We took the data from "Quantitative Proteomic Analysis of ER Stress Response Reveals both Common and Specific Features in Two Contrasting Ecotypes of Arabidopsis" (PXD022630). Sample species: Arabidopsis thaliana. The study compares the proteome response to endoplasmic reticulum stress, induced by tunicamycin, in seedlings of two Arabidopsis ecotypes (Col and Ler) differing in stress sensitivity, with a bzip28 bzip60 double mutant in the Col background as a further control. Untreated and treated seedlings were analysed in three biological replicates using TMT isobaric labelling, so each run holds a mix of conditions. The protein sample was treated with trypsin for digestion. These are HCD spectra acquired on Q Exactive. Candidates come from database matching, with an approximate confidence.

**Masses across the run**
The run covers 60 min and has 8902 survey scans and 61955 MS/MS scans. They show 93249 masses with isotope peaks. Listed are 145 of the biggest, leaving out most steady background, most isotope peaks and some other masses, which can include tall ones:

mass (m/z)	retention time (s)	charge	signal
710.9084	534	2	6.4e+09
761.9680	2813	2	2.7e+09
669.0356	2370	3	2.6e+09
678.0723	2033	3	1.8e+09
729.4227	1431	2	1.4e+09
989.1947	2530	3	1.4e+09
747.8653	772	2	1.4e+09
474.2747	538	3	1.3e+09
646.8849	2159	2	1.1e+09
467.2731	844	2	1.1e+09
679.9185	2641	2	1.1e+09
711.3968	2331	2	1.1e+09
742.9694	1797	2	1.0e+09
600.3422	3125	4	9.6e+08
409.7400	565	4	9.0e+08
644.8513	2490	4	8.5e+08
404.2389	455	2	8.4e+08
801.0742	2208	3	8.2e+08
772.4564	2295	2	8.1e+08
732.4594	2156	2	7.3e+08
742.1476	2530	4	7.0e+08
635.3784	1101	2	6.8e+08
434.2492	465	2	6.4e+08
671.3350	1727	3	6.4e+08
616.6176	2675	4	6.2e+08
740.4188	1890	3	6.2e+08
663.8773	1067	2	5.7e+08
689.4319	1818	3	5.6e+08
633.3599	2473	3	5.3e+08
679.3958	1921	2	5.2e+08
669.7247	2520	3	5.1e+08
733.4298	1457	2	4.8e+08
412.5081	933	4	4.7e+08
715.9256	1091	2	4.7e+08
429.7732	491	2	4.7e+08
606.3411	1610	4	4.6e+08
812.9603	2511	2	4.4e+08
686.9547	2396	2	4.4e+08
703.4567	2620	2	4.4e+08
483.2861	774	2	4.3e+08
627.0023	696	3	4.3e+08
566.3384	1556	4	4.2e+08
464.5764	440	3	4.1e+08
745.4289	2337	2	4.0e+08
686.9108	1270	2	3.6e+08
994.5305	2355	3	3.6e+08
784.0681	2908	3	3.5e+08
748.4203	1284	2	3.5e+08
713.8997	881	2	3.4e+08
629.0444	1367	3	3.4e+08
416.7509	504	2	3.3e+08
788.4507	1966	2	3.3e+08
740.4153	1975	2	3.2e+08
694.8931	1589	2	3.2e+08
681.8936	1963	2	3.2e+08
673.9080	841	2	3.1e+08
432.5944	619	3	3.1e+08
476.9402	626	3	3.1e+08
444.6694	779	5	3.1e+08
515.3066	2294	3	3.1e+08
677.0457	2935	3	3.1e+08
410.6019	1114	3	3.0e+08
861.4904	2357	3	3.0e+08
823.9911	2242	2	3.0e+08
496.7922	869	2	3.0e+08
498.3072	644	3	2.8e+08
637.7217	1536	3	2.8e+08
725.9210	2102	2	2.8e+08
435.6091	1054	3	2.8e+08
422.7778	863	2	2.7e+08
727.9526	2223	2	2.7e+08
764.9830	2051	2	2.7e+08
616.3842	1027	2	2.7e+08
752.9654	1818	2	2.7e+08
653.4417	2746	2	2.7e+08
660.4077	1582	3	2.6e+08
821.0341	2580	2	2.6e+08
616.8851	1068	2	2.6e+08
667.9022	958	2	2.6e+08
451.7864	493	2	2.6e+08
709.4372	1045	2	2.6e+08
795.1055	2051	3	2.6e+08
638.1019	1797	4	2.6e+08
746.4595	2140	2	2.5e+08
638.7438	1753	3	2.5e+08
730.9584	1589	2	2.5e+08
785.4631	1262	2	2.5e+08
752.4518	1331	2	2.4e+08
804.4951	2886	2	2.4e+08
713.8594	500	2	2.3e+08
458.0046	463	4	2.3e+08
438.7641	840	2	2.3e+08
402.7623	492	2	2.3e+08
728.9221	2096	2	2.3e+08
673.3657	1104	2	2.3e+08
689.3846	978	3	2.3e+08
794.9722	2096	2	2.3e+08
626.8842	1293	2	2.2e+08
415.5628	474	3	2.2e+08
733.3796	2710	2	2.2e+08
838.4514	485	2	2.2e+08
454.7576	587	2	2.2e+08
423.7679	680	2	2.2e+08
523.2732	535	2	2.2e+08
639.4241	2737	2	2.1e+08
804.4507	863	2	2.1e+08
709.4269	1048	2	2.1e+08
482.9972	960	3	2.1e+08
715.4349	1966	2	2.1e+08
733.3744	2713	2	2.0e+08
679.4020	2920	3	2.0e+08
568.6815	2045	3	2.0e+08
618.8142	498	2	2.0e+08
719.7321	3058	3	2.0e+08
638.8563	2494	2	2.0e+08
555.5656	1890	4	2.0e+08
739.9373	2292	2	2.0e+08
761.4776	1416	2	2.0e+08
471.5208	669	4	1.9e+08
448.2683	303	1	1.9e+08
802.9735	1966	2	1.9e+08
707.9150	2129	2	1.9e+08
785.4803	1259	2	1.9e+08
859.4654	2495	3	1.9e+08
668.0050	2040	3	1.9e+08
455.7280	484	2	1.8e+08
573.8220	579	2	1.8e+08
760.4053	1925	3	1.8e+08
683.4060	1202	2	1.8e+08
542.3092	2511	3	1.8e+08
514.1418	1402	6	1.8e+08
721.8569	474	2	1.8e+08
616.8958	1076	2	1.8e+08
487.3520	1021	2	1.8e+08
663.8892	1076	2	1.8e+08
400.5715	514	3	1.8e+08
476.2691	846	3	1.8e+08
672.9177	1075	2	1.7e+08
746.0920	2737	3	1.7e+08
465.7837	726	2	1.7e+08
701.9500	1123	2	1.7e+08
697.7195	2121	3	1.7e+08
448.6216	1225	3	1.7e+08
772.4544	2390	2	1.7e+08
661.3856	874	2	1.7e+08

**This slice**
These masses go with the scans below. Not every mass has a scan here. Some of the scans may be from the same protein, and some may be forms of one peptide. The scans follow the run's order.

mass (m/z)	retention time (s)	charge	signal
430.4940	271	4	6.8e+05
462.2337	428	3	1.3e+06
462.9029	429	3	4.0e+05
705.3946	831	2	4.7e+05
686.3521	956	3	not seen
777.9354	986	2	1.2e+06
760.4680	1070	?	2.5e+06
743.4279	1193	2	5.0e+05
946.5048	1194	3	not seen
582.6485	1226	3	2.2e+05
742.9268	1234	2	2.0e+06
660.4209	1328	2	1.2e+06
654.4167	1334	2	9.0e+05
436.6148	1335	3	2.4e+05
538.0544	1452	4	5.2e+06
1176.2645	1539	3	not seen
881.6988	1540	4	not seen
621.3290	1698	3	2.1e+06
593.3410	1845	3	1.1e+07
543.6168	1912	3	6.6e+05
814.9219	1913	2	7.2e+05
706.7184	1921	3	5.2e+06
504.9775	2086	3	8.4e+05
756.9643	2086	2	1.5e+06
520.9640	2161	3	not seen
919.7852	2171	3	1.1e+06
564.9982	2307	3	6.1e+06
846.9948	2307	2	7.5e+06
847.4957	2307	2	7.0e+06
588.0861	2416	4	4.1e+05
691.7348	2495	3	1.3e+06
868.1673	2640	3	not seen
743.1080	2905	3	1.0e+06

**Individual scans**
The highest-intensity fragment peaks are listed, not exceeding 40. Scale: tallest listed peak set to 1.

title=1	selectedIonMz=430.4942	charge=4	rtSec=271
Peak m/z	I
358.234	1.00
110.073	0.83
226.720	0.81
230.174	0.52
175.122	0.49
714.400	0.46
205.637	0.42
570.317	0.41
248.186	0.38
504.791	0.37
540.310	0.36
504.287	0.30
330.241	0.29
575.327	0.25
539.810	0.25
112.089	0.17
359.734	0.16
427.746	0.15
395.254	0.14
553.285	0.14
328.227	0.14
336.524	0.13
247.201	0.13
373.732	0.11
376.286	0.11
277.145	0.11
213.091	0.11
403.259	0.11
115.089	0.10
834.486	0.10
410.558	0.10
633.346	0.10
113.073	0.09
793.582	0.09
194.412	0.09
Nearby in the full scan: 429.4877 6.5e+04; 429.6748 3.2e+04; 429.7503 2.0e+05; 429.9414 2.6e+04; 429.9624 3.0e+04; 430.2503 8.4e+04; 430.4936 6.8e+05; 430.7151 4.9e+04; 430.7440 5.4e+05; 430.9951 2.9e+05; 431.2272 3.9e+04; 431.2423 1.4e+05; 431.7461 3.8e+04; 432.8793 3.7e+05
Proposed peptide: (tmt)-QPDAAHRPSVQQR (0.85)
Source protein: Nuclear poly(A) polymerase 1 (PAPS1, Q9LMT2)
Assigned peaks: 358.234 b(1), 110.073 Imm-H, 230.174 tag ion, 175.122 y(1), 714.400 y(6), 570.317 b(3), 504.791 y(8)++ M+1, 504.287 y(8)++, 330.241 a(1), 575.327 y(10)++, 539.810 y(9)++, 112.089 Imm-R-NH3, 553.285 b(3)-NH3, 336.524 y(8)+++, 213.091 int(PD)

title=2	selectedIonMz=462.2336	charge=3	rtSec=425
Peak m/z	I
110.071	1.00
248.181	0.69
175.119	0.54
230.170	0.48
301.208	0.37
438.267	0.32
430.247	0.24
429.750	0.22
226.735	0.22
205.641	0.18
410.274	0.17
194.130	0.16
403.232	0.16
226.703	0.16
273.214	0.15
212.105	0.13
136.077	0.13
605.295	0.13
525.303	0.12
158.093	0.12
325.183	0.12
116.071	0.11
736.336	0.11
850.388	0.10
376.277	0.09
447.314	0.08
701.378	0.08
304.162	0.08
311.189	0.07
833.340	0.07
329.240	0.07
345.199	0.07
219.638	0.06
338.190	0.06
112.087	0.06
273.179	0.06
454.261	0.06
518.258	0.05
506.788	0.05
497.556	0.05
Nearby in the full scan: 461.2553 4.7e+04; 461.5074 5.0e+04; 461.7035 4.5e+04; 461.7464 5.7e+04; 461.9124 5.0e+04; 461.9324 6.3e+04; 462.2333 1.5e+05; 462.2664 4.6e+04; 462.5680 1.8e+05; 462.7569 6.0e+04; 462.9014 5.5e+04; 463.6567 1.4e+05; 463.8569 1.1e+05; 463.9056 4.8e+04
Proposed peptide: (tmt)-AHPNMSDVER (0.90)
Source protein: BTB/POZ domain-containing protein SR1IP1 (SR1IP1, Q66GP0)
Assigned peaks: 110.071 Imm-H, 175.119 y(1), 230.170 tag ion, 301.208 b(1), 438.267 b(2), 410.274 a(2), 403.232 y(3), 273.214 a(1), 212.105 int(PN), 605.295 y(5), 158.093 y(1)-NH3, 325.183 b(4)++, 736.336 y(6), 850.388 y(7), 304.162 y(2), 833.340 y(7)-NH3, 219.638 b(2)++, 112.087 Imm-R-NH3, 518.258 y(4)

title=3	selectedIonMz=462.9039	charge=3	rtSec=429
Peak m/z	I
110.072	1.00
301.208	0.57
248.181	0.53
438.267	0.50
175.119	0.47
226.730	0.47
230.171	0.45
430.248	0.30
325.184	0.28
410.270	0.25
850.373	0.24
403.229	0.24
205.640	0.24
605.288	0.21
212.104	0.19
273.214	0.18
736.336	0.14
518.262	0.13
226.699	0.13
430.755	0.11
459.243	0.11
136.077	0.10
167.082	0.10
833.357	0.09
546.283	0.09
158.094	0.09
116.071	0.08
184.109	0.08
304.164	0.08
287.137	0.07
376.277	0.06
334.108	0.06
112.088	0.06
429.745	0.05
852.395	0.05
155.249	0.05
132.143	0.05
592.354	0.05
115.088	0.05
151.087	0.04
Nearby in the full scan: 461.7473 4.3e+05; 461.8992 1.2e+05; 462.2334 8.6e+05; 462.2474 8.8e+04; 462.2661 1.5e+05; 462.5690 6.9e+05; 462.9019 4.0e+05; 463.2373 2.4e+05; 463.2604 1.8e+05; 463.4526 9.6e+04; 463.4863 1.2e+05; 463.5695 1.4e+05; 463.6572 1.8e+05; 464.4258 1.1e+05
Proposed peptide: (tmt)-AHPNMSDVER isolated at M+2 (0.90)
Source protein: BTB/POZ domain-containing protein SR1IP1 (SR1IP1, Q66GP0)
Assigned peaks: 110.072 Imm-H, 301.208 b(1), 438.267 b(2), 175.119 y(1), 230.171 tag ion, 325.184 b(4)++, 410.270 a(2), 850.373 y(7), 403.229 y(3), 605.288 y(5), 212.104 int(PN), 273.214 a(1), 736.336 y(6), 518.262 y(4), 833.357 y(7)-NH3, 158.094 y(1)-NH3, 184.109 int(PN-CO), 304.164 y(2), 287.137 y(2)-NH3, 334.108 int(MSD), 112.088 Imm-R-NH3

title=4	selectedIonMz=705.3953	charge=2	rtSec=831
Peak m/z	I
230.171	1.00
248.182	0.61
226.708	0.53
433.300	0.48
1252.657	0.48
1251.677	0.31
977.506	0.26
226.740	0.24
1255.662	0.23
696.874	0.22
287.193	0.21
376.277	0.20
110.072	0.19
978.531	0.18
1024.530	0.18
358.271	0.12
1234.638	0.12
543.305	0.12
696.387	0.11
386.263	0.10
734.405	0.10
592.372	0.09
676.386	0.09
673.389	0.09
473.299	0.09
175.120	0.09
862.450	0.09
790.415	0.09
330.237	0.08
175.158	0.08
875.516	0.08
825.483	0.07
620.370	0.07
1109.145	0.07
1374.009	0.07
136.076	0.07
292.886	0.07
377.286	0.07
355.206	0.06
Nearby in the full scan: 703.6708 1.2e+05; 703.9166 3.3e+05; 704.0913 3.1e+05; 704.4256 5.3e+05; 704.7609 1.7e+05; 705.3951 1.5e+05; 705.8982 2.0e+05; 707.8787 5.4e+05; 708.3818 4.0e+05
Proposed peptide: (tmt)-GVSFNQDGK(tmt) (0.90)
Source protein: hypothetical protein (AT9943_LOCUS18587, A0A7G2FB24)
Assigned peaks: 230.171 tag ion, 433.300 y(2), 977.506 b(7), 696.874 prec-NH3++, 287.193 b(1), 376.277 y(1), 1024.530 y(7), 358.271 a(2), 696.387 prec-H2O++, 386.263 b(2), 734.405 b(5), 592.372 a(4), 676.386 y(4), 473.299 b(3), 862.450 b(6), 790.415 y(5), 620.370 b(4), 377.286 y(1) M+1

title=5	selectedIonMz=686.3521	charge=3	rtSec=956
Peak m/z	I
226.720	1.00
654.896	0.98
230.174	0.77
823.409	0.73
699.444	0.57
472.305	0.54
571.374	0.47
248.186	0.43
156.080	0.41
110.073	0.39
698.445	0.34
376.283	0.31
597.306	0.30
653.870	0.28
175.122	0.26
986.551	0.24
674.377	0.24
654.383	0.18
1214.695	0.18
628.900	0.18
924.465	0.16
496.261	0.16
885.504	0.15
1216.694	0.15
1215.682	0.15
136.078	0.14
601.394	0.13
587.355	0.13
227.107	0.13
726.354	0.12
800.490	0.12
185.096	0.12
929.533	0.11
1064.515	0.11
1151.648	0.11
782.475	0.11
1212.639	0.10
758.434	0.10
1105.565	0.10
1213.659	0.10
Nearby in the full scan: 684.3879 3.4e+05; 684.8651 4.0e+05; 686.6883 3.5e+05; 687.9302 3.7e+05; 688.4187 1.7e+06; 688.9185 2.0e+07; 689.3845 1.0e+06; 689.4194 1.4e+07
Proposed peptide: (tmt)-IEVQTEGM(ox)TPETGTYR (0.99)
Source protein: Serine/threonine-protein kinase STY13 (STY13, Q9ZQ31)
Assigned peaks: 230.174 tag ion, 823.409 y(7), 699.444 b(4), 472.305 b(2), 571.374 b(3), 597.306 y(5), 175.122 y(1), 986.551 b(7), 924.465 y(8), 496.261 y(4), 136.078 Imm-Y, 726.354 y(6), 800.490 b(5), 929.533 b(6), 1064.515 y(10)-CH4SO, 782.475 b(5)-H2O

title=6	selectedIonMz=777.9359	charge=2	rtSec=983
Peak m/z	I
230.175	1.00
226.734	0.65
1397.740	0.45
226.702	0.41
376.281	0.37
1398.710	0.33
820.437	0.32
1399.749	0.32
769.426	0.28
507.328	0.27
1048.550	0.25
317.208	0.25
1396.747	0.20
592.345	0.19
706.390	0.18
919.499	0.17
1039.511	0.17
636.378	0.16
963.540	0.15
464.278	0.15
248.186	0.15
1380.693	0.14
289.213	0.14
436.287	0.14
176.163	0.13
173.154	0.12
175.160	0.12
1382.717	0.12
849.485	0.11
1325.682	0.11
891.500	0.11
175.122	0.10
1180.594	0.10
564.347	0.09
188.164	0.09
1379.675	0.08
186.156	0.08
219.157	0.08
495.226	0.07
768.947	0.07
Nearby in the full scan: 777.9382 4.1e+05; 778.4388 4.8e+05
Proposed peptide: (tmt)-SFQNNVEMK(tmt) (0.99)
Source protein: hypothetical protein (AXX17_At5g17500, A0A178URH6)
Assigned peaks: 230.175 tag ion, 376.281 y(1), 820.437 b(5), 769.426 prec-NH3++, 507.328 y(2), 1048.550 b(7), 317.208 b(1), 592.345 b(3), 706.390 b(4), 919.499 b(6), 636.378 y(3), 963.540 y(6), 464.278 b(2), 289.213 a(1), 436.287 a(2), 849.485 y(5), 891.500 a(6), 564.347 a(3), 768.947 prec-H2O++

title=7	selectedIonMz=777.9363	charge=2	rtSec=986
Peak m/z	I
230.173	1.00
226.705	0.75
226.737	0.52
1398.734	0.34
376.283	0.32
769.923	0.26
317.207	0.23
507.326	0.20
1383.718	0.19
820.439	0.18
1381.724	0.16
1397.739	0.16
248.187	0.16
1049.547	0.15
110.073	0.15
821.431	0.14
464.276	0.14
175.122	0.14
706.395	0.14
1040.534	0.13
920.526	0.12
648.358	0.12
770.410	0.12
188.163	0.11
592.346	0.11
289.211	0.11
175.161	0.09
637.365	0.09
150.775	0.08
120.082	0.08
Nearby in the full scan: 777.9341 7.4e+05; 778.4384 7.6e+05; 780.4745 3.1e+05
The same precursor as scan 6 and at about the same time. The peaks in common include scan 6's b(1), b(2), b(3), b(4), b(5), y(1) and y(2).
Proposed peptide: (tmt)-SFQNNVEMK(tmt) (0.99)
Source protein: hypothetical protein (AXX17_At5g17500, A0A178URH6)
Assigned peaks: 230.173 tag ion, 376.283 y(1), 317.207 b(1), 507.326 y(2), 820.439 b(5), 821.431 b(5) M+1, 464.276 b(2), 706.395 b(4), 592.346 b(3), 289.211 a(1), 120.082 Imm-F

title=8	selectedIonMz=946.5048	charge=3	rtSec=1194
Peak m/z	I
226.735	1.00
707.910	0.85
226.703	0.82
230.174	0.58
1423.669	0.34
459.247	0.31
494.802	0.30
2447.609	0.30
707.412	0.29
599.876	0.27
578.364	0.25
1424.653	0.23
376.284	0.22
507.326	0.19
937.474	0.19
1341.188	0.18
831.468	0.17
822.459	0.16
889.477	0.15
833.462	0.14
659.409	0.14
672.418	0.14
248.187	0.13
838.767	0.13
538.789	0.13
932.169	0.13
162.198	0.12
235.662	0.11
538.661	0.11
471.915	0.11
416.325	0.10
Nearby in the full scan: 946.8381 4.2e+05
Proposed peptide: (tmt)-NDTAK(tmt)PLTN(deam)GSLNDDDEAMK(tmt) (0.80); alternatively (tmt)-NDTAK(tmt)PLTNGSLNDDDEAMK(tmt) isolated at M+1 (0.05)
The extra dalton could be deamidation or an isotope peak.
Source protein: Probable polyamine oxidase 5 (PAO5, Q9SU79)
Assigned peaks (top candidate): 707.910 b(9)++, 230.174 tag ion, 1423.669 y(11), 459.247 b(2), 494.802 b(5)++, 707.412 y(4), 599.876 b(7)++, 578.364 y(3), 1424.653 y(11) M+1, 376.284 y(1), 507.326 y(2), 937.474 y(6), 822.459 y(5)

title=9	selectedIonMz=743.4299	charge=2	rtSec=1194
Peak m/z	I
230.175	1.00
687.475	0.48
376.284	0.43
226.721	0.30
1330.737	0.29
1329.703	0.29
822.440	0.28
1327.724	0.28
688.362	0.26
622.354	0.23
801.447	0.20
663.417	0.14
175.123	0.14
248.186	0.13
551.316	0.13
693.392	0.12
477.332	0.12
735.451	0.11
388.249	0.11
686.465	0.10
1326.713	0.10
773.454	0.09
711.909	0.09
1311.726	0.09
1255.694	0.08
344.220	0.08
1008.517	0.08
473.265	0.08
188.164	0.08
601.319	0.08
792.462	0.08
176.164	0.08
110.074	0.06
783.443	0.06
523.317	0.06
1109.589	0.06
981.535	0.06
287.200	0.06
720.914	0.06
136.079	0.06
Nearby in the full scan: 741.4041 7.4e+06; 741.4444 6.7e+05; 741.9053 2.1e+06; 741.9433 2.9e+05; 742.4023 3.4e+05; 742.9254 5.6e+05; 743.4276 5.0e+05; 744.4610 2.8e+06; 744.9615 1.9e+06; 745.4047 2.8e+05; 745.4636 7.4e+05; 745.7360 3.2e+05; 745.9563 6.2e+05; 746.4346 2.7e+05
Proposed peptide: (tmt)-GTYAAEWTK(tmt) isolated at M+1 (0.99)
Source protein: tRNA ligase 1 (RNL, Q0WL81)
Assigned peaks: 230.175 tag ion, 376.284 y(1), 822.440 b(6), 622.354 b(4), 663.417 y(3), 551.316 b(3), 693.392 b(5), 477.332 y(2), 388.249 b(2), 1008.517 b(7), 792.462 y(4), 523.317 a(3), 287.200 b(1), 136.079 Imm-Y

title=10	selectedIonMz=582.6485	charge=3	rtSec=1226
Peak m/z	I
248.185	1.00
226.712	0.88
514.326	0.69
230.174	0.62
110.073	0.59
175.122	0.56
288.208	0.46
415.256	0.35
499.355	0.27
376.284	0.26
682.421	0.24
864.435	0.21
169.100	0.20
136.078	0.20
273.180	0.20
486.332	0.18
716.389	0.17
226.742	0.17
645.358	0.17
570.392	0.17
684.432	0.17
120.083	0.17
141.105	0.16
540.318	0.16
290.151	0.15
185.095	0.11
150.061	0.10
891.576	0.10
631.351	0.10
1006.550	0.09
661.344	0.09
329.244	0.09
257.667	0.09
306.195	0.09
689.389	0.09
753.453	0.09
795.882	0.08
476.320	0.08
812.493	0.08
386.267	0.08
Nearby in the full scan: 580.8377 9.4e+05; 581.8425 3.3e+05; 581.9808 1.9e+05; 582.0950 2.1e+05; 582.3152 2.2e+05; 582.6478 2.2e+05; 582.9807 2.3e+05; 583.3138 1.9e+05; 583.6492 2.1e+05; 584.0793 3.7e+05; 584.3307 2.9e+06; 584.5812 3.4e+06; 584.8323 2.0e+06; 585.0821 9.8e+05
Proposed peptide: (tmt)-QGVPAAEGEQFDIR (0.99)
Source protein: Nuclear poly(A) polymerase 1 (PAPS1, Q9LMT2)
Assigned peaks: 514.326 b(3), 230.174 tag ion, 175.122 y(1), 288.208 y(2), 415.256 b(2), 682.421 b(5), 864.435 y(7), 486.332 a(3), 120.083 Imm-F, 661.344 y(5)-NH3, 753.453 b(6)

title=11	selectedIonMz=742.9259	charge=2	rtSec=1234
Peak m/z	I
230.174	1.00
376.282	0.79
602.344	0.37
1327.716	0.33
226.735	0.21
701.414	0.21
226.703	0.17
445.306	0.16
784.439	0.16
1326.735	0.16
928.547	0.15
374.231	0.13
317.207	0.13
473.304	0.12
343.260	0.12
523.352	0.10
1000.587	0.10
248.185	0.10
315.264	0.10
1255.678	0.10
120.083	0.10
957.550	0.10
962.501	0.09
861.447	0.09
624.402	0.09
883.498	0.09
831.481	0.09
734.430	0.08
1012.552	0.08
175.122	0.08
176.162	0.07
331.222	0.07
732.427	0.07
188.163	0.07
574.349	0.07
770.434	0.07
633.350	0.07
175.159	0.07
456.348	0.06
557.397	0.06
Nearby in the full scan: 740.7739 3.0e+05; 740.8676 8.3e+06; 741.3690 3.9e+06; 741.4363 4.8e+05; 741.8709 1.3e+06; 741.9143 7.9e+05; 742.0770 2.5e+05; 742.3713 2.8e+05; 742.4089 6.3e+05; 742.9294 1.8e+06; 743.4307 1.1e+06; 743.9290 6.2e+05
Proposed peptide: (tmt)-SGVEVC(cam)TFK(tmt) (0.99)
Source protein: Plasma membrane fusion protein (At5g42765, F4K329)
Assigned peaks: 230.174 tag ion, 376.282 y(1), 602.344 b(4), 701.414 b(5), 445.306 a(3), 784.439 y(4), 374.231 b(2), 317.207 b(1), 473.304 b(3), 523.352 y(2), 120.083 Imm-F, 962.501 b(7), 861.447 b(6), 624.402 y(3), 883.498 y(5), 1012.552 y(6), 574.349 a(4)

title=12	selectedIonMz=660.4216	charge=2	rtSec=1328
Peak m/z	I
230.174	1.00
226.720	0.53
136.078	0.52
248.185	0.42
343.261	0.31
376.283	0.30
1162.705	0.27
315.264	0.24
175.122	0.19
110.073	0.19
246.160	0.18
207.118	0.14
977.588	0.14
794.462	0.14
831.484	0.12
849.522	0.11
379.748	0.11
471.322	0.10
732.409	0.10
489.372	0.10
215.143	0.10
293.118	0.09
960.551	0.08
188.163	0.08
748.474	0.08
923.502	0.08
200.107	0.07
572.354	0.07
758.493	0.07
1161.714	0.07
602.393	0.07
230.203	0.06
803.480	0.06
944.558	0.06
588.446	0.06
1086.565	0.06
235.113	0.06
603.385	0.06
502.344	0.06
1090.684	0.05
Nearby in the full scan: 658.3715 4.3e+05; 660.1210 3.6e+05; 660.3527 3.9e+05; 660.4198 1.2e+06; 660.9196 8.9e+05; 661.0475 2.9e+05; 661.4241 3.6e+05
Proposed peptide: (tmt)-LQTC(cam)VLK(tmt) (0.95); alternatively (tmt)-IQTC(cam)VLK(tmt) (0.05)
These differ only by I and L, which have the same mass.
Source protein: hypothetical protein (AT9943_LOCUS10165, A0A7G2EFR5) (or a close relative)
Assigned peaks (top candidate): 230.174 tag ion, 343.261 b(1), 376.283 y(1), 315.264 a(1), 977.588 y(6), 831.484 b(5), 849.522 y(5), 471.322 b(2), 732.409 b(4), 489.372 y(2), 960.551 y(6)-NH3, 748.474 y(4), 803.480 a(5), 944.558 b(6), 588.446 y(3)

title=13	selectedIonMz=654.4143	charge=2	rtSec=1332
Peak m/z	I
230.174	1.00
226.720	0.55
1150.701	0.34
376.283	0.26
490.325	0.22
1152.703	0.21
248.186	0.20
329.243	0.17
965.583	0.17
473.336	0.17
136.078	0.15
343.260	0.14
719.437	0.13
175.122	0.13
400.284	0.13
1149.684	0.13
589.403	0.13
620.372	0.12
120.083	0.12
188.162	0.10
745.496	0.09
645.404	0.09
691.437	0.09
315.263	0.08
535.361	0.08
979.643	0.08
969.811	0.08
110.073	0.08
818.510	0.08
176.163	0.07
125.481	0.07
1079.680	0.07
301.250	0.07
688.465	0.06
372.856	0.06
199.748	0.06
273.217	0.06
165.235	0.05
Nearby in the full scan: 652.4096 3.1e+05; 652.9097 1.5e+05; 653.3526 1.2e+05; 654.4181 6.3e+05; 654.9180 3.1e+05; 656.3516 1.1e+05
Proposed peptide: (tmt)-LGYGVVNK(tmt) (0.99)
Source protein: Probable polyamine oxidase 5 (PAO5, Q9SU79)
Assigned peaks: 230.174 tag ion, 376.283 y(1), 490.325 y(2), 965.583 y(7), 136.078 Imm-Y, 343.260 b(1), 719.437 b(5), 400.284 b(2), 589.403 y(3), 620.372 b(4), 745.496 y(5), 645.404 prec-H2O++, 691.437 a(5), 315.263 a(1), 535.361 a(3), 818.510 b(6), 688.465 y(4)

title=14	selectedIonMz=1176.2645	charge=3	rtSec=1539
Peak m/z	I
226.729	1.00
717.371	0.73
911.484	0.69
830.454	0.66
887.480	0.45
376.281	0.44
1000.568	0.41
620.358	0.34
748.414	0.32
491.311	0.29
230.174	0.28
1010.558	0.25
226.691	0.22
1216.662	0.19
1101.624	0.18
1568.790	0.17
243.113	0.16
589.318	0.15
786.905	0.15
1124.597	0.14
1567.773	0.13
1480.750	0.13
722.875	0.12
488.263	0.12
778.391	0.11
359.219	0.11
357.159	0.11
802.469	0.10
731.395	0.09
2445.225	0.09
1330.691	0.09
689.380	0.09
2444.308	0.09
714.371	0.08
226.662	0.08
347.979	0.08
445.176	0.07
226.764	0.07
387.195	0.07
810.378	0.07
Proposed peptide: (tmt)-EETQIGLTDNNQIDGVSGGNQNVYQEDK(tmt) isolated at M+3 (0.98)
Source protein: hypothetical protein (AXX17_At5g17500, A0A178URH6)
Assigned peaks: 717.371 b(4), 911.484 y(5), 830.454 b(5), 887.480 b(6), 376.281 y(1), 1000.568 b(7), 620.358 y(3), 748.414 y(4), 491.311 y(2), 230.174 tag ion, 1010.558 y(6), 1216.662 b(9), 1101.624 b(8), 1568.790 y(12) M+1, 243.113 int(NQ), 589.318 b(3), 1124.597 y(7), 1567.773 y(12), 1480.750 y(11), 488.263 b(2), 359.219 b(1), 357.159 int(NNQ), 802.469 a(5), 731.395 y(4)-NH3, 1330.691 b(10), 689.380 a(4), 445.176 int(TDNN), 387.195 int(GLTD)

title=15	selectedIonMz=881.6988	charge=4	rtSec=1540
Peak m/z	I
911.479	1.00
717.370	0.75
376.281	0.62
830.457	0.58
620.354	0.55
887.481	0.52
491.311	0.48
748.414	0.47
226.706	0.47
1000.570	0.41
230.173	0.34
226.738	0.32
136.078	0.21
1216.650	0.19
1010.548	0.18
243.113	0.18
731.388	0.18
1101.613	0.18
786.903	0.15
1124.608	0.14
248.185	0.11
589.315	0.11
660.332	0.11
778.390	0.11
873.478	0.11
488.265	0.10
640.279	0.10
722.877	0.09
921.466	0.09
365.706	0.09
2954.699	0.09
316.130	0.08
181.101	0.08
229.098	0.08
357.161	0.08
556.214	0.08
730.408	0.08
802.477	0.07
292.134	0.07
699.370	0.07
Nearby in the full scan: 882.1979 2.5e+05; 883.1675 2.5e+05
Proposed peptide: (tmt)-EETQIGLTDNNQIDGVSGGNQNVYQEDK(tmt) (0.99)
Source protein: hypothetical protein (AXX17_At5g17500, A0A178URH6)
Assigned peaks: 911.479 y(5), 717.370 b(4), 376.281 y(1), 830.457 b(5), 620.354 y(3), 887.481 b(6), 491.311 y(2), 748.414 y(4), 1000.570 b(7), 230.173 tag ion, 136.078 Imm-Y, 1216.650 b(9), 1010.548 y(6), 243.113 int(NQ), 731.388 y(4)-NH3, 1101.613 b(8), 1124.608 y(7), 589.315 b(3), 488.265 b(2), 365.706 y(4)-H2O++, 316.130 int(SGGN), 229.098 int(NN), 357.161 int(NNQ), 730.408 y(4)-H2O, 292.134 int(YQ), 699.370 b(4)-H2O

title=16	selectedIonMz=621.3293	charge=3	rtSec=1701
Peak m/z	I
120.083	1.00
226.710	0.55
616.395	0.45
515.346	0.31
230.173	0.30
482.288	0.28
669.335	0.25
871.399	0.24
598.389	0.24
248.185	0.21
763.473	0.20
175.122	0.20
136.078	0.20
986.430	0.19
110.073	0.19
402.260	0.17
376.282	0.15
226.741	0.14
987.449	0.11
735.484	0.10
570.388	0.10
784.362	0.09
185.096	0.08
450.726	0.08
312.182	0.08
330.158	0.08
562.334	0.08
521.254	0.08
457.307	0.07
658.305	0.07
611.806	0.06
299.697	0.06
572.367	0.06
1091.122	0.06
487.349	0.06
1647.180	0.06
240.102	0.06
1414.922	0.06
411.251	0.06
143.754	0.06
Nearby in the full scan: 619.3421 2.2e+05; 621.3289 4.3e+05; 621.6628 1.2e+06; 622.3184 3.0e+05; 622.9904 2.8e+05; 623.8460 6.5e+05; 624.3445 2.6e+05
Proposed peptide: (tmt)-TALTFIDSN(deam)GNWHR (0.98)
Source protein: ATPase 3, plasma membrane-type (AHA3, P20431)
Assigned peaks: 120.083 Imm-F, 616.395 b(4), 515.346 b(3), 230.173 tag ion, 669.335 y(5), 871.399 y(7), 598.389 b(4)-H2O, 763.473 b(5), 175.122 y(1), 986.430 y(8), 110.073 Imm-H, 402.260 b(2), 987.449 y(8) M+1, 735.484 a(5), 784.362 y(6), 312.182 y(2), 487.349 a(3)

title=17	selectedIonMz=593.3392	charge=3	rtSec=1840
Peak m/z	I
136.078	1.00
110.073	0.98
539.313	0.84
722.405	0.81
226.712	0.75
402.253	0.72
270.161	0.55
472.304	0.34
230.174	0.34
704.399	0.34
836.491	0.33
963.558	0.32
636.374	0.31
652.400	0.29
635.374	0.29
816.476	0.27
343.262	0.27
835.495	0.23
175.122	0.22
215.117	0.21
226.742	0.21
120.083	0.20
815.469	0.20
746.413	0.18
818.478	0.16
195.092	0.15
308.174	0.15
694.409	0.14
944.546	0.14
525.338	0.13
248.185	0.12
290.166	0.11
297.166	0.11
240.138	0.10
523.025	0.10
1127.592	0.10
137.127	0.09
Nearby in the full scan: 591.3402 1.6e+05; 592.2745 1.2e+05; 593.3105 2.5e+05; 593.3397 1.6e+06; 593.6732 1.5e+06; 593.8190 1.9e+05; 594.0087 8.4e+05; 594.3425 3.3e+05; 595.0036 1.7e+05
Proposed peptide: (tmt)-IEYSLQYIHGIGR (0.99)
Source protein: Small ribosomal subunit protein uS13c (RPS13, P42732)
Assigned peaks: 136.078 Imm-Y, 110.073 Imm-H, 539.313 y(5), 722.405 b(4), 402.253 y(4), 270.161 y(5)++, 472.304 b(2), 230.174 tag ion, 704.399 b(4)-H2O, 963.558 b(6), 652.400 y(6), 635.374 b(3), 343.262 b(1), 835.495 b(5), 175.122 y(1), 215.117 y(2)-NH3, 815.469 y(7), 195.092 int(HG), 308.174 int(IHG), 694.409 a(4)

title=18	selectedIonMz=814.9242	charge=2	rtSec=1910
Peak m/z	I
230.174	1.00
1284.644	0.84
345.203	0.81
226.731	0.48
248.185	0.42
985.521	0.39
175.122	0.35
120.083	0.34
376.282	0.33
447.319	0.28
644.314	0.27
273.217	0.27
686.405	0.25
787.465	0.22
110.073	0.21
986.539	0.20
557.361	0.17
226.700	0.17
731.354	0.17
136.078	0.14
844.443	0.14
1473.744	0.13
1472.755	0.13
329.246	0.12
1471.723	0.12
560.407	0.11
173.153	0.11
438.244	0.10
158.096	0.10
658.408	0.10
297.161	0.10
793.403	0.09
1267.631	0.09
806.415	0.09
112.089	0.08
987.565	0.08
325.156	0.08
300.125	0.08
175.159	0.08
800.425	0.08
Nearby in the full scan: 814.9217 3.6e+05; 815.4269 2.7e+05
Proposed peptide: (tmt)-DPSDSIFGTFGTR (0.90)
Source protein: Exocyst complex component SEC15B (SEC15B, F4JHH5)
Assigned peaks: 230.174 tag ion, 1284.644 y(12), 345.203 b(1), 985.521 y(9), 175.122 y(1), 120.083 Imm-F, 644.314 b(4), 986.539 y(9) M+1, 731.354 b(5), 844.443 b(6), 158.096 y(1)-NH3, 1267.631 y(12)-NH3, 806.415 prec-NH3++, 112.089 Imm-R-NH3, 300.125 int(PSD)

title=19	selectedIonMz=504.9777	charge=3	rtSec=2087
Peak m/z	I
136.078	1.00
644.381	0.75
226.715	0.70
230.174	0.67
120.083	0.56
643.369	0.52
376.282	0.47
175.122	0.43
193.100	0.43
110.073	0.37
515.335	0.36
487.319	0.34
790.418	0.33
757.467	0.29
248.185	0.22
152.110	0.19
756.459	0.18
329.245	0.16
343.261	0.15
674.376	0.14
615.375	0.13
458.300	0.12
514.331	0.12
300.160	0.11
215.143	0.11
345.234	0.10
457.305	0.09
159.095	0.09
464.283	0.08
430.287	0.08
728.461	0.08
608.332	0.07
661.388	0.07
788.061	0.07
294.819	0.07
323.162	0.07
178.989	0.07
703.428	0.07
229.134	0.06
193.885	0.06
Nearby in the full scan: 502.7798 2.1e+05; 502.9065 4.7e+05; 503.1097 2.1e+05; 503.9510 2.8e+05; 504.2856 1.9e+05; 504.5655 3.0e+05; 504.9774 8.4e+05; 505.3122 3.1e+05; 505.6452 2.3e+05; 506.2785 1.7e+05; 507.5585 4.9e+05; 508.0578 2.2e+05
Proposed peptide: (tmt)-VQGEILEGLVAR (0.99)
Source protein: tRNA ligase 1 (RNL, Q0WL81)
Assigned peaks: 644.381 y(6), 230.174 tag ion, 643.369 b(4), 175.122 y(1), 515.335 y(5), 757.467 y(7), 756.459 b(5), 329.245 b(1), 615.375 a(4), 514.331 b(3), 300.160 int(GEI), 345.234 y(3), 457.305 b(2), 728.461 a(5), 229.134 y(2)-NH3

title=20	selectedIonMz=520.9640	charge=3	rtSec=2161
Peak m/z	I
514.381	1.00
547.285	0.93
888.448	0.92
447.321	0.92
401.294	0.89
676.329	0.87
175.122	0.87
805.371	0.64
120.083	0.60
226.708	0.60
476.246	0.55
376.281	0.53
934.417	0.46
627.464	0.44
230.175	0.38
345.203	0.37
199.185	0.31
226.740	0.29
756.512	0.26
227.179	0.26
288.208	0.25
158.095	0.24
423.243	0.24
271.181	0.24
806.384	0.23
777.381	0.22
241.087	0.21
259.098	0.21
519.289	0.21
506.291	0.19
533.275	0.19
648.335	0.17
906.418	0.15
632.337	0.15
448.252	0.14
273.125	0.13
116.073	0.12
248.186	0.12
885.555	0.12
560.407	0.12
Proposed peptide: (tmt)-DMAEEELIILR (0.99)
Source protein: Small ribosomal subunit protein uS13c (RPS13, P42732)
Assigned peaks: 514.381 y(4), 547.285 b(3), 401.294 y(3), 676.329 b(4), 175.122 y(1), 805.371 b(5), 476.246 b(2), 934.417 b(6), 627.464 y(5), 230.175 tag ion, 345.203 b(1), 199.185 int(LI-CO), 756.512 y(6), 227.179 int(LI), 288.208 y(2), 158.095 y(1)-NH3, 271.181 y(2)-NH3, 806.384 b(5) M+1, 777.381 a(5), 241.087 int(EE-H2O), 259.098 int(EE), 519.289 a(3), 648.335 a(4), 906.418 a(6), 448.252 a(2), 885.555 y(7)

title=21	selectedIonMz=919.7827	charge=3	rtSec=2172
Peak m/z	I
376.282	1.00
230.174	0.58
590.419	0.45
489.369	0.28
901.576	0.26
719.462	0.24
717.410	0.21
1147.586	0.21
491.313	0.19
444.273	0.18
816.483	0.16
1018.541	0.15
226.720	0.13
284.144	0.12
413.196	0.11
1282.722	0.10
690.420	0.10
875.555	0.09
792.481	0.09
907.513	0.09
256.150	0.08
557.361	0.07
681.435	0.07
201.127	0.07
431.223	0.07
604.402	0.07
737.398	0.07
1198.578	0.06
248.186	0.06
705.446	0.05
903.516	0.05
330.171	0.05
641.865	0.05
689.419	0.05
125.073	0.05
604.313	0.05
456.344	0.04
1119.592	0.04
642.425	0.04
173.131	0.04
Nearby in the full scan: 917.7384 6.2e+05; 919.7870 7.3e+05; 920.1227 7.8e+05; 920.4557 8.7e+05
Proposed peptide: (tmt)-ETGSLVSDEPWEC(cam)MDSTIDK(tmt) (0.99)
Source protein: Probable polyamine oxidase 5 (PAO5, Q9SU79)
Assigned peaks: 376.282 y(1), 230.174 tag ion, 717.410 b(5), 1147.586 b(9), 491.313 y(2), 816.483 b(6), 1018.541 b(8), 284.144 int(PW), 413.196 int(EPW), 792.481 y(5), 907.513 y(6), 256.150 int(PW-CO), 201.127 int(SL), 604.402 y(3), 1198.578 y(8), 705.446 y(4), 903.516 b(7), 330.171 int(TID), 689.419 a(5), 1119.592 a(9), 173.131 int(SL-CO)

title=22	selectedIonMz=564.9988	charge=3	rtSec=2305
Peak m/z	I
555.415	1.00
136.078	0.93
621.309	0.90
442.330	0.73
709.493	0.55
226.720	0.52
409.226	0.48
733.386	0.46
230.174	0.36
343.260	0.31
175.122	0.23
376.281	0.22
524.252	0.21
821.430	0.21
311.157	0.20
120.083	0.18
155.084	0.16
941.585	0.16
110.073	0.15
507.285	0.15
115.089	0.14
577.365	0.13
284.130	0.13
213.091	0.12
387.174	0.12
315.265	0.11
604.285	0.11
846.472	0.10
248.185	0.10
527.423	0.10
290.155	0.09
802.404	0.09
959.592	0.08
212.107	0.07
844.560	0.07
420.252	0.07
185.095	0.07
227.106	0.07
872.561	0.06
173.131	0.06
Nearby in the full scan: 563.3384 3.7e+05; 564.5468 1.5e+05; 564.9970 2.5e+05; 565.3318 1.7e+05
Proposed peptide: (tmt)-IVLPGYSLPDAYR (0.99)
Source protein: hypothetical protein (AT9943_LOCUS10165, A0A7G2EFR5)
Assigned peaks: 555.415 b(3), 136.078 Imm-Y, 621.309 y(5), 442.330 b(2), 709.493 b(5), 409.226 y(3), 230.174 tag ion, 343.260 b(1), 175.122 y(1), 524.252 y(4), 821.430 y(7), 311.157 y(5)++, 155.084 int(PG), 941.585 b(7)-H2O, 284.130 int(PDA), 213.091 int(PD), 315.265 a(1), 604.285 y(5)-NH3, 527.423 a(3), 959.592 b(7), 844.560 a(6), 185.095 int(PD-CO), 872.561 b(6)

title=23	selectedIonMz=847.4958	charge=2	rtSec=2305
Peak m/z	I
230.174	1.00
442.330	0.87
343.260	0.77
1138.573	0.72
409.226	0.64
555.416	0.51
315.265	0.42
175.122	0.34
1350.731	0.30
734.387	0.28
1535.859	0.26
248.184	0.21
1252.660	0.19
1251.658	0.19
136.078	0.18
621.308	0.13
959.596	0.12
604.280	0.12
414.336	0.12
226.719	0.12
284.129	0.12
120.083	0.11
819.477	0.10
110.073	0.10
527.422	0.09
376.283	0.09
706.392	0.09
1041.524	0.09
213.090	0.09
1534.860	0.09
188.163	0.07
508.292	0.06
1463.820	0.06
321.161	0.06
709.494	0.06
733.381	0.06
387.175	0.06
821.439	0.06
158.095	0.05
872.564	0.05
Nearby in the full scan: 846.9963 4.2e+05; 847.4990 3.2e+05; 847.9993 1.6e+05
Proposed peptide: (tmt)-IVLPGYSLPDAYR isolated at M+1 (0.99)
Source protein: hypothetical protein (AT9943_LOCUS10165, A0A7G2EFR5)
Assigned peaks: 230.174 tag ion, 442.330 b(2), 343.260 b(1), 1138.573 y(10), 409.226 y(3), 555.416 b(3), 315.265 a(1), 175.122 y(1), 1350.731 y(12), 1252.660 y(11) M+1, 1251.658 y(11), 136.078 Imm-Y, 621.308 y(5), 959.596 b(7), 604.280 y(5)-NH3, 414.336 a(2), 284.129 int(PDA), 527.422 a(3), 1041.524 y(9), 213.090 int(PD), 321.161 y(2)-NH3, 709.494 b(5), 158.095 y(1)-NH3, 872.564 b(6)

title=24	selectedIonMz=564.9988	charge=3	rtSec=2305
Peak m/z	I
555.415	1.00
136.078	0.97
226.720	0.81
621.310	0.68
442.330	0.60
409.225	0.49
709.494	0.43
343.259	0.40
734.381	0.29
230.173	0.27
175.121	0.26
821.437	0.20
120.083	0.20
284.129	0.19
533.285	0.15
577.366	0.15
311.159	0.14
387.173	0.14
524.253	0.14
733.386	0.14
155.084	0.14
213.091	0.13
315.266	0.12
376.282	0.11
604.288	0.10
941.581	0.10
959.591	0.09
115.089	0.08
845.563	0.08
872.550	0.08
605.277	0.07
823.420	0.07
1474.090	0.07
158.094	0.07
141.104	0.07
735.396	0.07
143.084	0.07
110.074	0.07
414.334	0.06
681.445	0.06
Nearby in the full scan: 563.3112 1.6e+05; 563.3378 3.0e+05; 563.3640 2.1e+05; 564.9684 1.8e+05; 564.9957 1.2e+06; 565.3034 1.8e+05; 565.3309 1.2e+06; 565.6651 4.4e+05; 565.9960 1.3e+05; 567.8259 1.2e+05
Same precursor as scan 22 and at about the same time. The peaks in common include scan 22's b(6), b(7), y(1), y(3), y(4), y(5), y(5)++ and y(7).
Proposed peptide: (tmt)-IVLPGYSLPDAYR (0.99)
Source protein: hypothetical protein (AT9943_LOCUS10165, A0A7G2EFR5)
Assigned peaks: 555.415 b(3), 136.078 Imm-Y, 621.310 y(5), 442.330 b(2), 409.225 y(3), 709.494 b(5), 343.259 b(1), 734.381 y(6), 230.173 tag ion, 175.121 y(1), 821.437 y(7), 284.129 int(PDA), 311.159 y(5)++, 524.253 y(4), 155.084 int(PG), 213.091 int(PD), 315.266 a(1), 604.288 y(5)-NH3, 941.581 b(7)-H2O, 959.591 b(7), 872.550 b(6), 158.094 y(1)-NH3, 735.396 y(6) M+1, 414.334 a(2)

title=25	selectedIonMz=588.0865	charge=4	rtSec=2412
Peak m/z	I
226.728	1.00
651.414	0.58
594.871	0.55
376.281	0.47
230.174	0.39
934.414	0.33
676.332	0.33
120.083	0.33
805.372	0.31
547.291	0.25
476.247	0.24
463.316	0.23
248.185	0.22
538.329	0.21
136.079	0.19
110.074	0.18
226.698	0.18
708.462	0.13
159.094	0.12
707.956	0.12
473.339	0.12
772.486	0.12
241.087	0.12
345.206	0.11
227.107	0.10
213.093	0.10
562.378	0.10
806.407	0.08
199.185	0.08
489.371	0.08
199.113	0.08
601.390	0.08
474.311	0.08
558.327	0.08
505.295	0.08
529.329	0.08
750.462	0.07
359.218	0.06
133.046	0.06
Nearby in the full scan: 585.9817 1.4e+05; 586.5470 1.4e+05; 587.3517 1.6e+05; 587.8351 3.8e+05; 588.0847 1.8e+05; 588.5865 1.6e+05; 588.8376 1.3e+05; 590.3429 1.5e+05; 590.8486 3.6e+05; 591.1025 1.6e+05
Proposed peptide: (tmt)-DMAEEELIILRDEVSK(tmt) isolated at M+1 (0.99)
Source protein: Small ribosomal subunit protein uS13c (RPS13, P42732)
Assigned peaks: 651.414 y(9)++, 594.871 y(8)++, 376.281 y(1), 230.174 tag ion, 934.414 b(6), 676.332 b(4), 805.372 b(5), 547.291 b(3), 476.247 b(2), 463.316 y(2), 538.329 y(7)++, 708.462 y(10)++ M+1, 707.956 y(10)++, 772.486 y(11)++, 345.206 b(1), 562.378 y(3), 558.327 y(12)+++, 529.329 y(7)-H2O++, 359.218 y(7)+++

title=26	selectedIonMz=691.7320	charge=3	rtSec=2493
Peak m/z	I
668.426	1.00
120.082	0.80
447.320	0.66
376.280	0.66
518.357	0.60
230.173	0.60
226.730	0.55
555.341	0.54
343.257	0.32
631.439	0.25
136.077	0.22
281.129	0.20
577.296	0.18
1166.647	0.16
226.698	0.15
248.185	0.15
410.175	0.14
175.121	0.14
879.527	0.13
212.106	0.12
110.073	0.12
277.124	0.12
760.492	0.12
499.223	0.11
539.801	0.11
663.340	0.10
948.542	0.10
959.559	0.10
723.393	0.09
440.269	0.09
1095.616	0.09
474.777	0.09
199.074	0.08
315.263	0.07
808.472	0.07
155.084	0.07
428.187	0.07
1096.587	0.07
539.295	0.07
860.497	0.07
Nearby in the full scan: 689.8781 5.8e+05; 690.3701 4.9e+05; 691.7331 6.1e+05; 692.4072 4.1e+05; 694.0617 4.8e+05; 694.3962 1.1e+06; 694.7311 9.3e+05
Proposed peptide: (tmt)-IPDIPGGSEAFELAAK(tmt) (0.99)
Source protein: BTB/POZ domain-containing protein SR1IP1 (SR1IP1, Q66GP0)
Assigned peaks: 668.426 b(4), 120.082 Imm-F, 447.320 y(2), 376.280 y(1), 518.357 y(3), 230.173 tag ion, 555.341 b(3), 343.257 b(1), 631.439 y(4), 1166.647 b(10), 879.527 b(7), 212.106 int(PGG), 277.124 int(FE), 760.492 y(5), 499.223 int(PGGSEA), 948.542 b(8)-H2O, 1095.616 b(9), 315.263 a(1), 155.084 int(PG), 428.187 int(PGGSE)

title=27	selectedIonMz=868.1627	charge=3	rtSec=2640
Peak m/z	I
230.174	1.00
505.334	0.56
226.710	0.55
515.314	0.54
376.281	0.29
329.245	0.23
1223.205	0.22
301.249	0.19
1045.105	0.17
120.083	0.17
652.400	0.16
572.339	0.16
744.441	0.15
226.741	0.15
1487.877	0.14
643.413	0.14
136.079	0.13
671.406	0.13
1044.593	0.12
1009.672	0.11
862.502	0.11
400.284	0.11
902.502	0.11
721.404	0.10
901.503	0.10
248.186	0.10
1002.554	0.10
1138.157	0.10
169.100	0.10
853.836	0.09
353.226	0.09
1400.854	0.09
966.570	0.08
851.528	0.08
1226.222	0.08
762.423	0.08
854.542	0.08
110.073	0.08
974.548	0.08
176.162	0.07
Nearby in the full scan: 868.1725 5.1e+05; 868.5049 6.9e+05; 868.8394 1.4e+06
Proposed peptide: (tmt)-VADGVTETISYLDK(tmt)FEK(tmt) (0.99)
Source protein: Plasma membrane fusion protein (At5g42765, F4K329)
Assigned peaks: 230.174 tag ion, 505.334 y(2), 515.314 b(3), 376.281 y(1), 329.245 b(1), 301.249 a(1), 1045.105 y(14)++ M+1, 120.083 Imm-F, 652.400 y(3), 572.339 b(4), 744.441 y(8)++, 1487.877 y(8), 643.413 a(5), 136.079 Imm-Y, 671.406 b(5), 1044.593 y(14)++, 1009.672 y(4), 862.502 prec-NH3+++, 400.284 b(2), 902.502 b(7) M+1, 901.503 b(7), 1002.554 b(8), 1400.854 y(7), 966.570 y(12)++, 851.528 y(10)++, 974.548 a(8)

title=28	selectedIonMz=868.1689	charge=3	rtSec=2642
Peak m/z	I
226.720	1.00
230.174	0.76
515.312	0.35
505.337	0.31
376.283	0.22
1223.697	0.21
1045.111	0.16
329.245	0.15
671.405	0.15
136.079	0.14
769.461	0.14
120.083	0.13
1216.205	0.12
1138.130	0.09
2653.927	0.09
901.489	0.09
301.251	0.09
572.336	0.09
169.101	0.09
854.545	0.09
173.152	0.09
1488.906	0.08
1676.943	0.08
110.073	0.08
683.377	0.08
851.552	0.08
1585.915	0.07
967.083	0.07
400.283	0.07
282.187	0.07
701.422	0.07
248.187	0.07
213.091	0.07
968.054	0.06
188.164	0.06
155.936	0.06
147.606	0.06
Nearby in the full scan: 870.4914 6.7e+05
The same precursor as scan 27 and at about the same time. Recurring here: scan 27's b(1), b(2), b(3), b(4), b(5) and y(1).
Proposed peptide: (tmt)-VADGVTETISYLDK(tmt)FEK(tmt) (0.99)
Source protein: Plasma membrane fusion protein (At5g42765, F4K329)
Assigned peaks: 230.174 tag ion, 515.312 b(3), 376.283 y(1), 329.245 b(1), 671.405 b(5), 136.079 Imm-Y, 120.083 Imm-F, 301.251 a(1), 572.336 b(4), 400.283 b(2)

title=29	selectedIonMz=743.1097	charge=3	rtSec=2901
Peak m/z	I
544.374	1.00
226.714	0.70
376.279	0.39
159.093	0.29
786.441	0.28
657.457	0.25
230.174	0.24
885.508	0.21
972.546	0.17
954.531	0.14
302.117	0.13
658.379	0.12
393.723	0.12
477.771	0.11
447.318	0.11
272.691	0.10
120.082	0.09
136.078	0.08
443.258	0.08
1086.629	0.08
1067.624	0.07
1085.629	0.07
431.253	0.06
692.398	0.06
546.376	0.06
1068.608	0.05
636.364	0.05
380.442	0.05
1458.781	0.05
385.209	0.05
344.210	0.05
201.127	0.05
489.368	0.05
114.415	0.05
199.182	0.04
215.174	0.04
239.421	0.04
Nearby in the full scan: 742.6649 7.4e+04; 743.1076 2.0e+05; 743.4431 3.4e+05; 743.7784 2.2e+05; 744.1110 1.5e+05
Proposed peptide: (tmt)-NSLNQVSLWDAIIPAK(tmt) (0.99)
Source protein: hypothetical protein (AT9943_LOCUS10165, A0A7G2EFR5)
Assigned peaks: 544.374 y(3), 376.279 y(1), 159.093 Imm-W, 786.441 b(5), 657.457 y(4), 230.174 tag ion, 885.508 b(6), 972.546 b(7), 954.531 b(7)-H2O, 302.117 int(WD), 658.379 b(4), 447.318 y(2), 272.691 y(3)++, 1086.629 b(8) M+1, 1067.624 b(8)-H2O, 1085.629 b(8), 431.253 b(2), 1068.608 b(8)-NH3, 201.127 int(SL)

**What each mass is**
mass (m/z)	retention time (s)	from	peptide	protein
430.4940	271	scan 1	(tmt)-QPDAAHRPSVQQR	PAPS1
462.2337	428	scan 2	(tmt)-AHPNMSDVER	SR1IP1
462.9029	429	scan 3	(tmt)-AHPNMSDVER isolated at M+2	SR1IP1
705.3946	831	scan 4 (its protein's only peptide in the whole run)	(tmt)-GVSFNQDGK(tmt)	hypothetical protein (A0A7G2FB24) (rests on one peptide)
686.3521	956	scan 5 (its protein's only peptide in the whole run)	(tmt)-IEVQTEGM(ox)TPETGTYR	STY13 (rests on one peptide)
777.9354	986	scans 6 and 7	(tmt)-SFQNNVEMK(tmt)	hypothetical protein (A0A178URH6)
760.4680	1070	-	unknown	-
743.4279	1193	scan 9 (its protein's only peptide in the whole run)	(tmt)-GTYAAEWTK(tmt) isolated at M+1	RNL (rests on one peptide)
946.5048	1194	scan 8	(tmt)-NDTAK(tmt)PLTN(deam)GSLNDDDEAMK(tmt) (uncertain)	PAO5
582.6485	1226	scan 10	(tmt)-QGVPAAEGEQFDIR	PAPS1
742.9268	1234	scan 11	(tmt)-SGVEVC(cam)TFK(tmt)	Plasma membrane fusion protein (F4K329)
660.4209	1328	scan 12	(tmt)-LQTC(cam)VLK(tmt)	hypothetical protein (A0A7G2EFR5) (or a close relative)
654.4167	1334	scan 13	(tmt)-LGYGVVNK(tmt)	PAO5
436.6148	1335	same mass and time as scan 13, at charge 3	(tmt)-LGYGVVNK(tmt)	PAO5
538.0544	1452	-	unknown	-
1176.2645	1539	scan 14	(tmt)-EETQIGLTDNNQIDGVSGGNQNVYQEDK(tmt) isolated at M+3	hypothetical protein (A0A178URH6)
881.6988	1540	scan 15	(tmt)-EETQIGLTDNNQIDGVSGGNQNVYQEDK(tmt)	hypothetical protein (A0A178URH6)
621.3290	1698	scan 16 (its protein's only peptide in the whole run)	(tmt)-TALTFIDSN(deam)GNWHR	AHA3 (rests on one peptide)
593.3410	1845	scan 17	(tmt)-IEYSLQYIHGIGR	RPS13
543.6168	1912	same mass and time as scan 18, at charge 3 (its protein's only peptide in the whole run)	(tmt)-DPSDSIFGTFGTR	SEC15B (rests on one peptide)
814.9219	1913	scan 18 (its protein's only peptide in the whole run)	(tmt)-DPSDSIFGTFGTR	SEC15B (rests on one peptide)
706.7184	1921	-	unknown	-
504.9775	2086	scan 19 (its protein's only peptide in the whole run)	(tmt)-VQGEILEGLVAR	RNL (rests on one peptide)
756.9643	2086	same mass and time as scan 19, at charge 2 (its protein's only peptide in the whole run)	(tmt)-VQGEILEGLVAR	RNL (rests on one peptide)
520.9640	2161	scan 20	(tmt)-DMAEEELIILR	RPS13
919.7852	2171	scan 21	(tmt)-ETGSLVSDEPWEC(cam)MDSTIDK(tmt)	PAO5
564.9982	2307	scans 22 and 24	(tmt)-IVLPGYSLPDAYR	hypothetical protein (A0A7G2EFR5)
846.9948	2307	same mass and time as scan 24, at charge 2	(tmt)-IVLPGYSLPDAYR	hypothetical protein (A0A7G2EFR5)
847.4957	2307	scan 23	(tmt)-IVLPGYSLPDAYR isolated at M+1	hypothetical protein (A0A7G2EFR5)
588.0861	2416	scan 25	(tmt)-DMAEEELIILRDEVSK(tmt) isolated at M+1	RPS13
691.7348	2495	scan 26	(tmt)-IPDIPGGSEAFELAAK(tmt)	SR1IP1
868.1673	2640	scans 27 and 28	(tmt)-VADGVTETISYLDK(tmt)FEK(tmt)	Plasma membrane fusion protein (F4K329)
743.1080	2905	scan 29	(tmt)-NSLNQVSLWDAIIPAK(tmt)	hypothetical protein (A0A7G2EFR5)

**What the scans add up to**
- Scans 1 and 10: 2 peptides of Nuclear poly(A) polymerase 1 (PAPS1, Q9LMT2). These scans cover residues 432-445 and 684-696 of its 713 residues.
- Scans 2, 3 and 26: 2 peptides of BTB/POZ domain-containing protein SR1IP1 (SR1IP1, Q66GP0). These scans cover residues 70-85 and 424-433 of its 604 residues.
- Scans 6, 7, 14 and 15: 2 peptides of hypothetical protein (AXX17_At5g17500, A0A178URH6). These scans cover residues 268-276 and 495-522 of its 758 residues.
- Scans 8, 13 and 21: 3 peptides of Probable polyamine oxidase 5 (PAO5, Q9SU79). These scans cover residues 77-96, 322-329 and 416-435 of its 533 residues.
- Scans 9 and 19: 2 peptides of tRNA ligase 1 (RNL, Q0WL81). These scans cover residues 320-331 and 891-899 of its 1104 residues.
- Scans 11, 27 and 28: 2 peptides of Plasma membrane fusion protein (At5g42765, F4K329). These scans cover residues 145-153 and 205-221 of its 229 residues.
- Scans 12, 22, 23, 24 and 29: 3 peptides of hypothetical protein (AT9943_LOCUS10165, A0A7G2EFR5). These scans cover residues 9-15, 649-664 and 711-723 of its 723 residues. 1 of the peptides could also come from a close relative.
- Scans 17, 20 and 25: 3 peptides of Small ribosomal subunit protein uS13c (RPS13, P42732). These scans cover residues 61-73 and 92-107 of its 169 residues.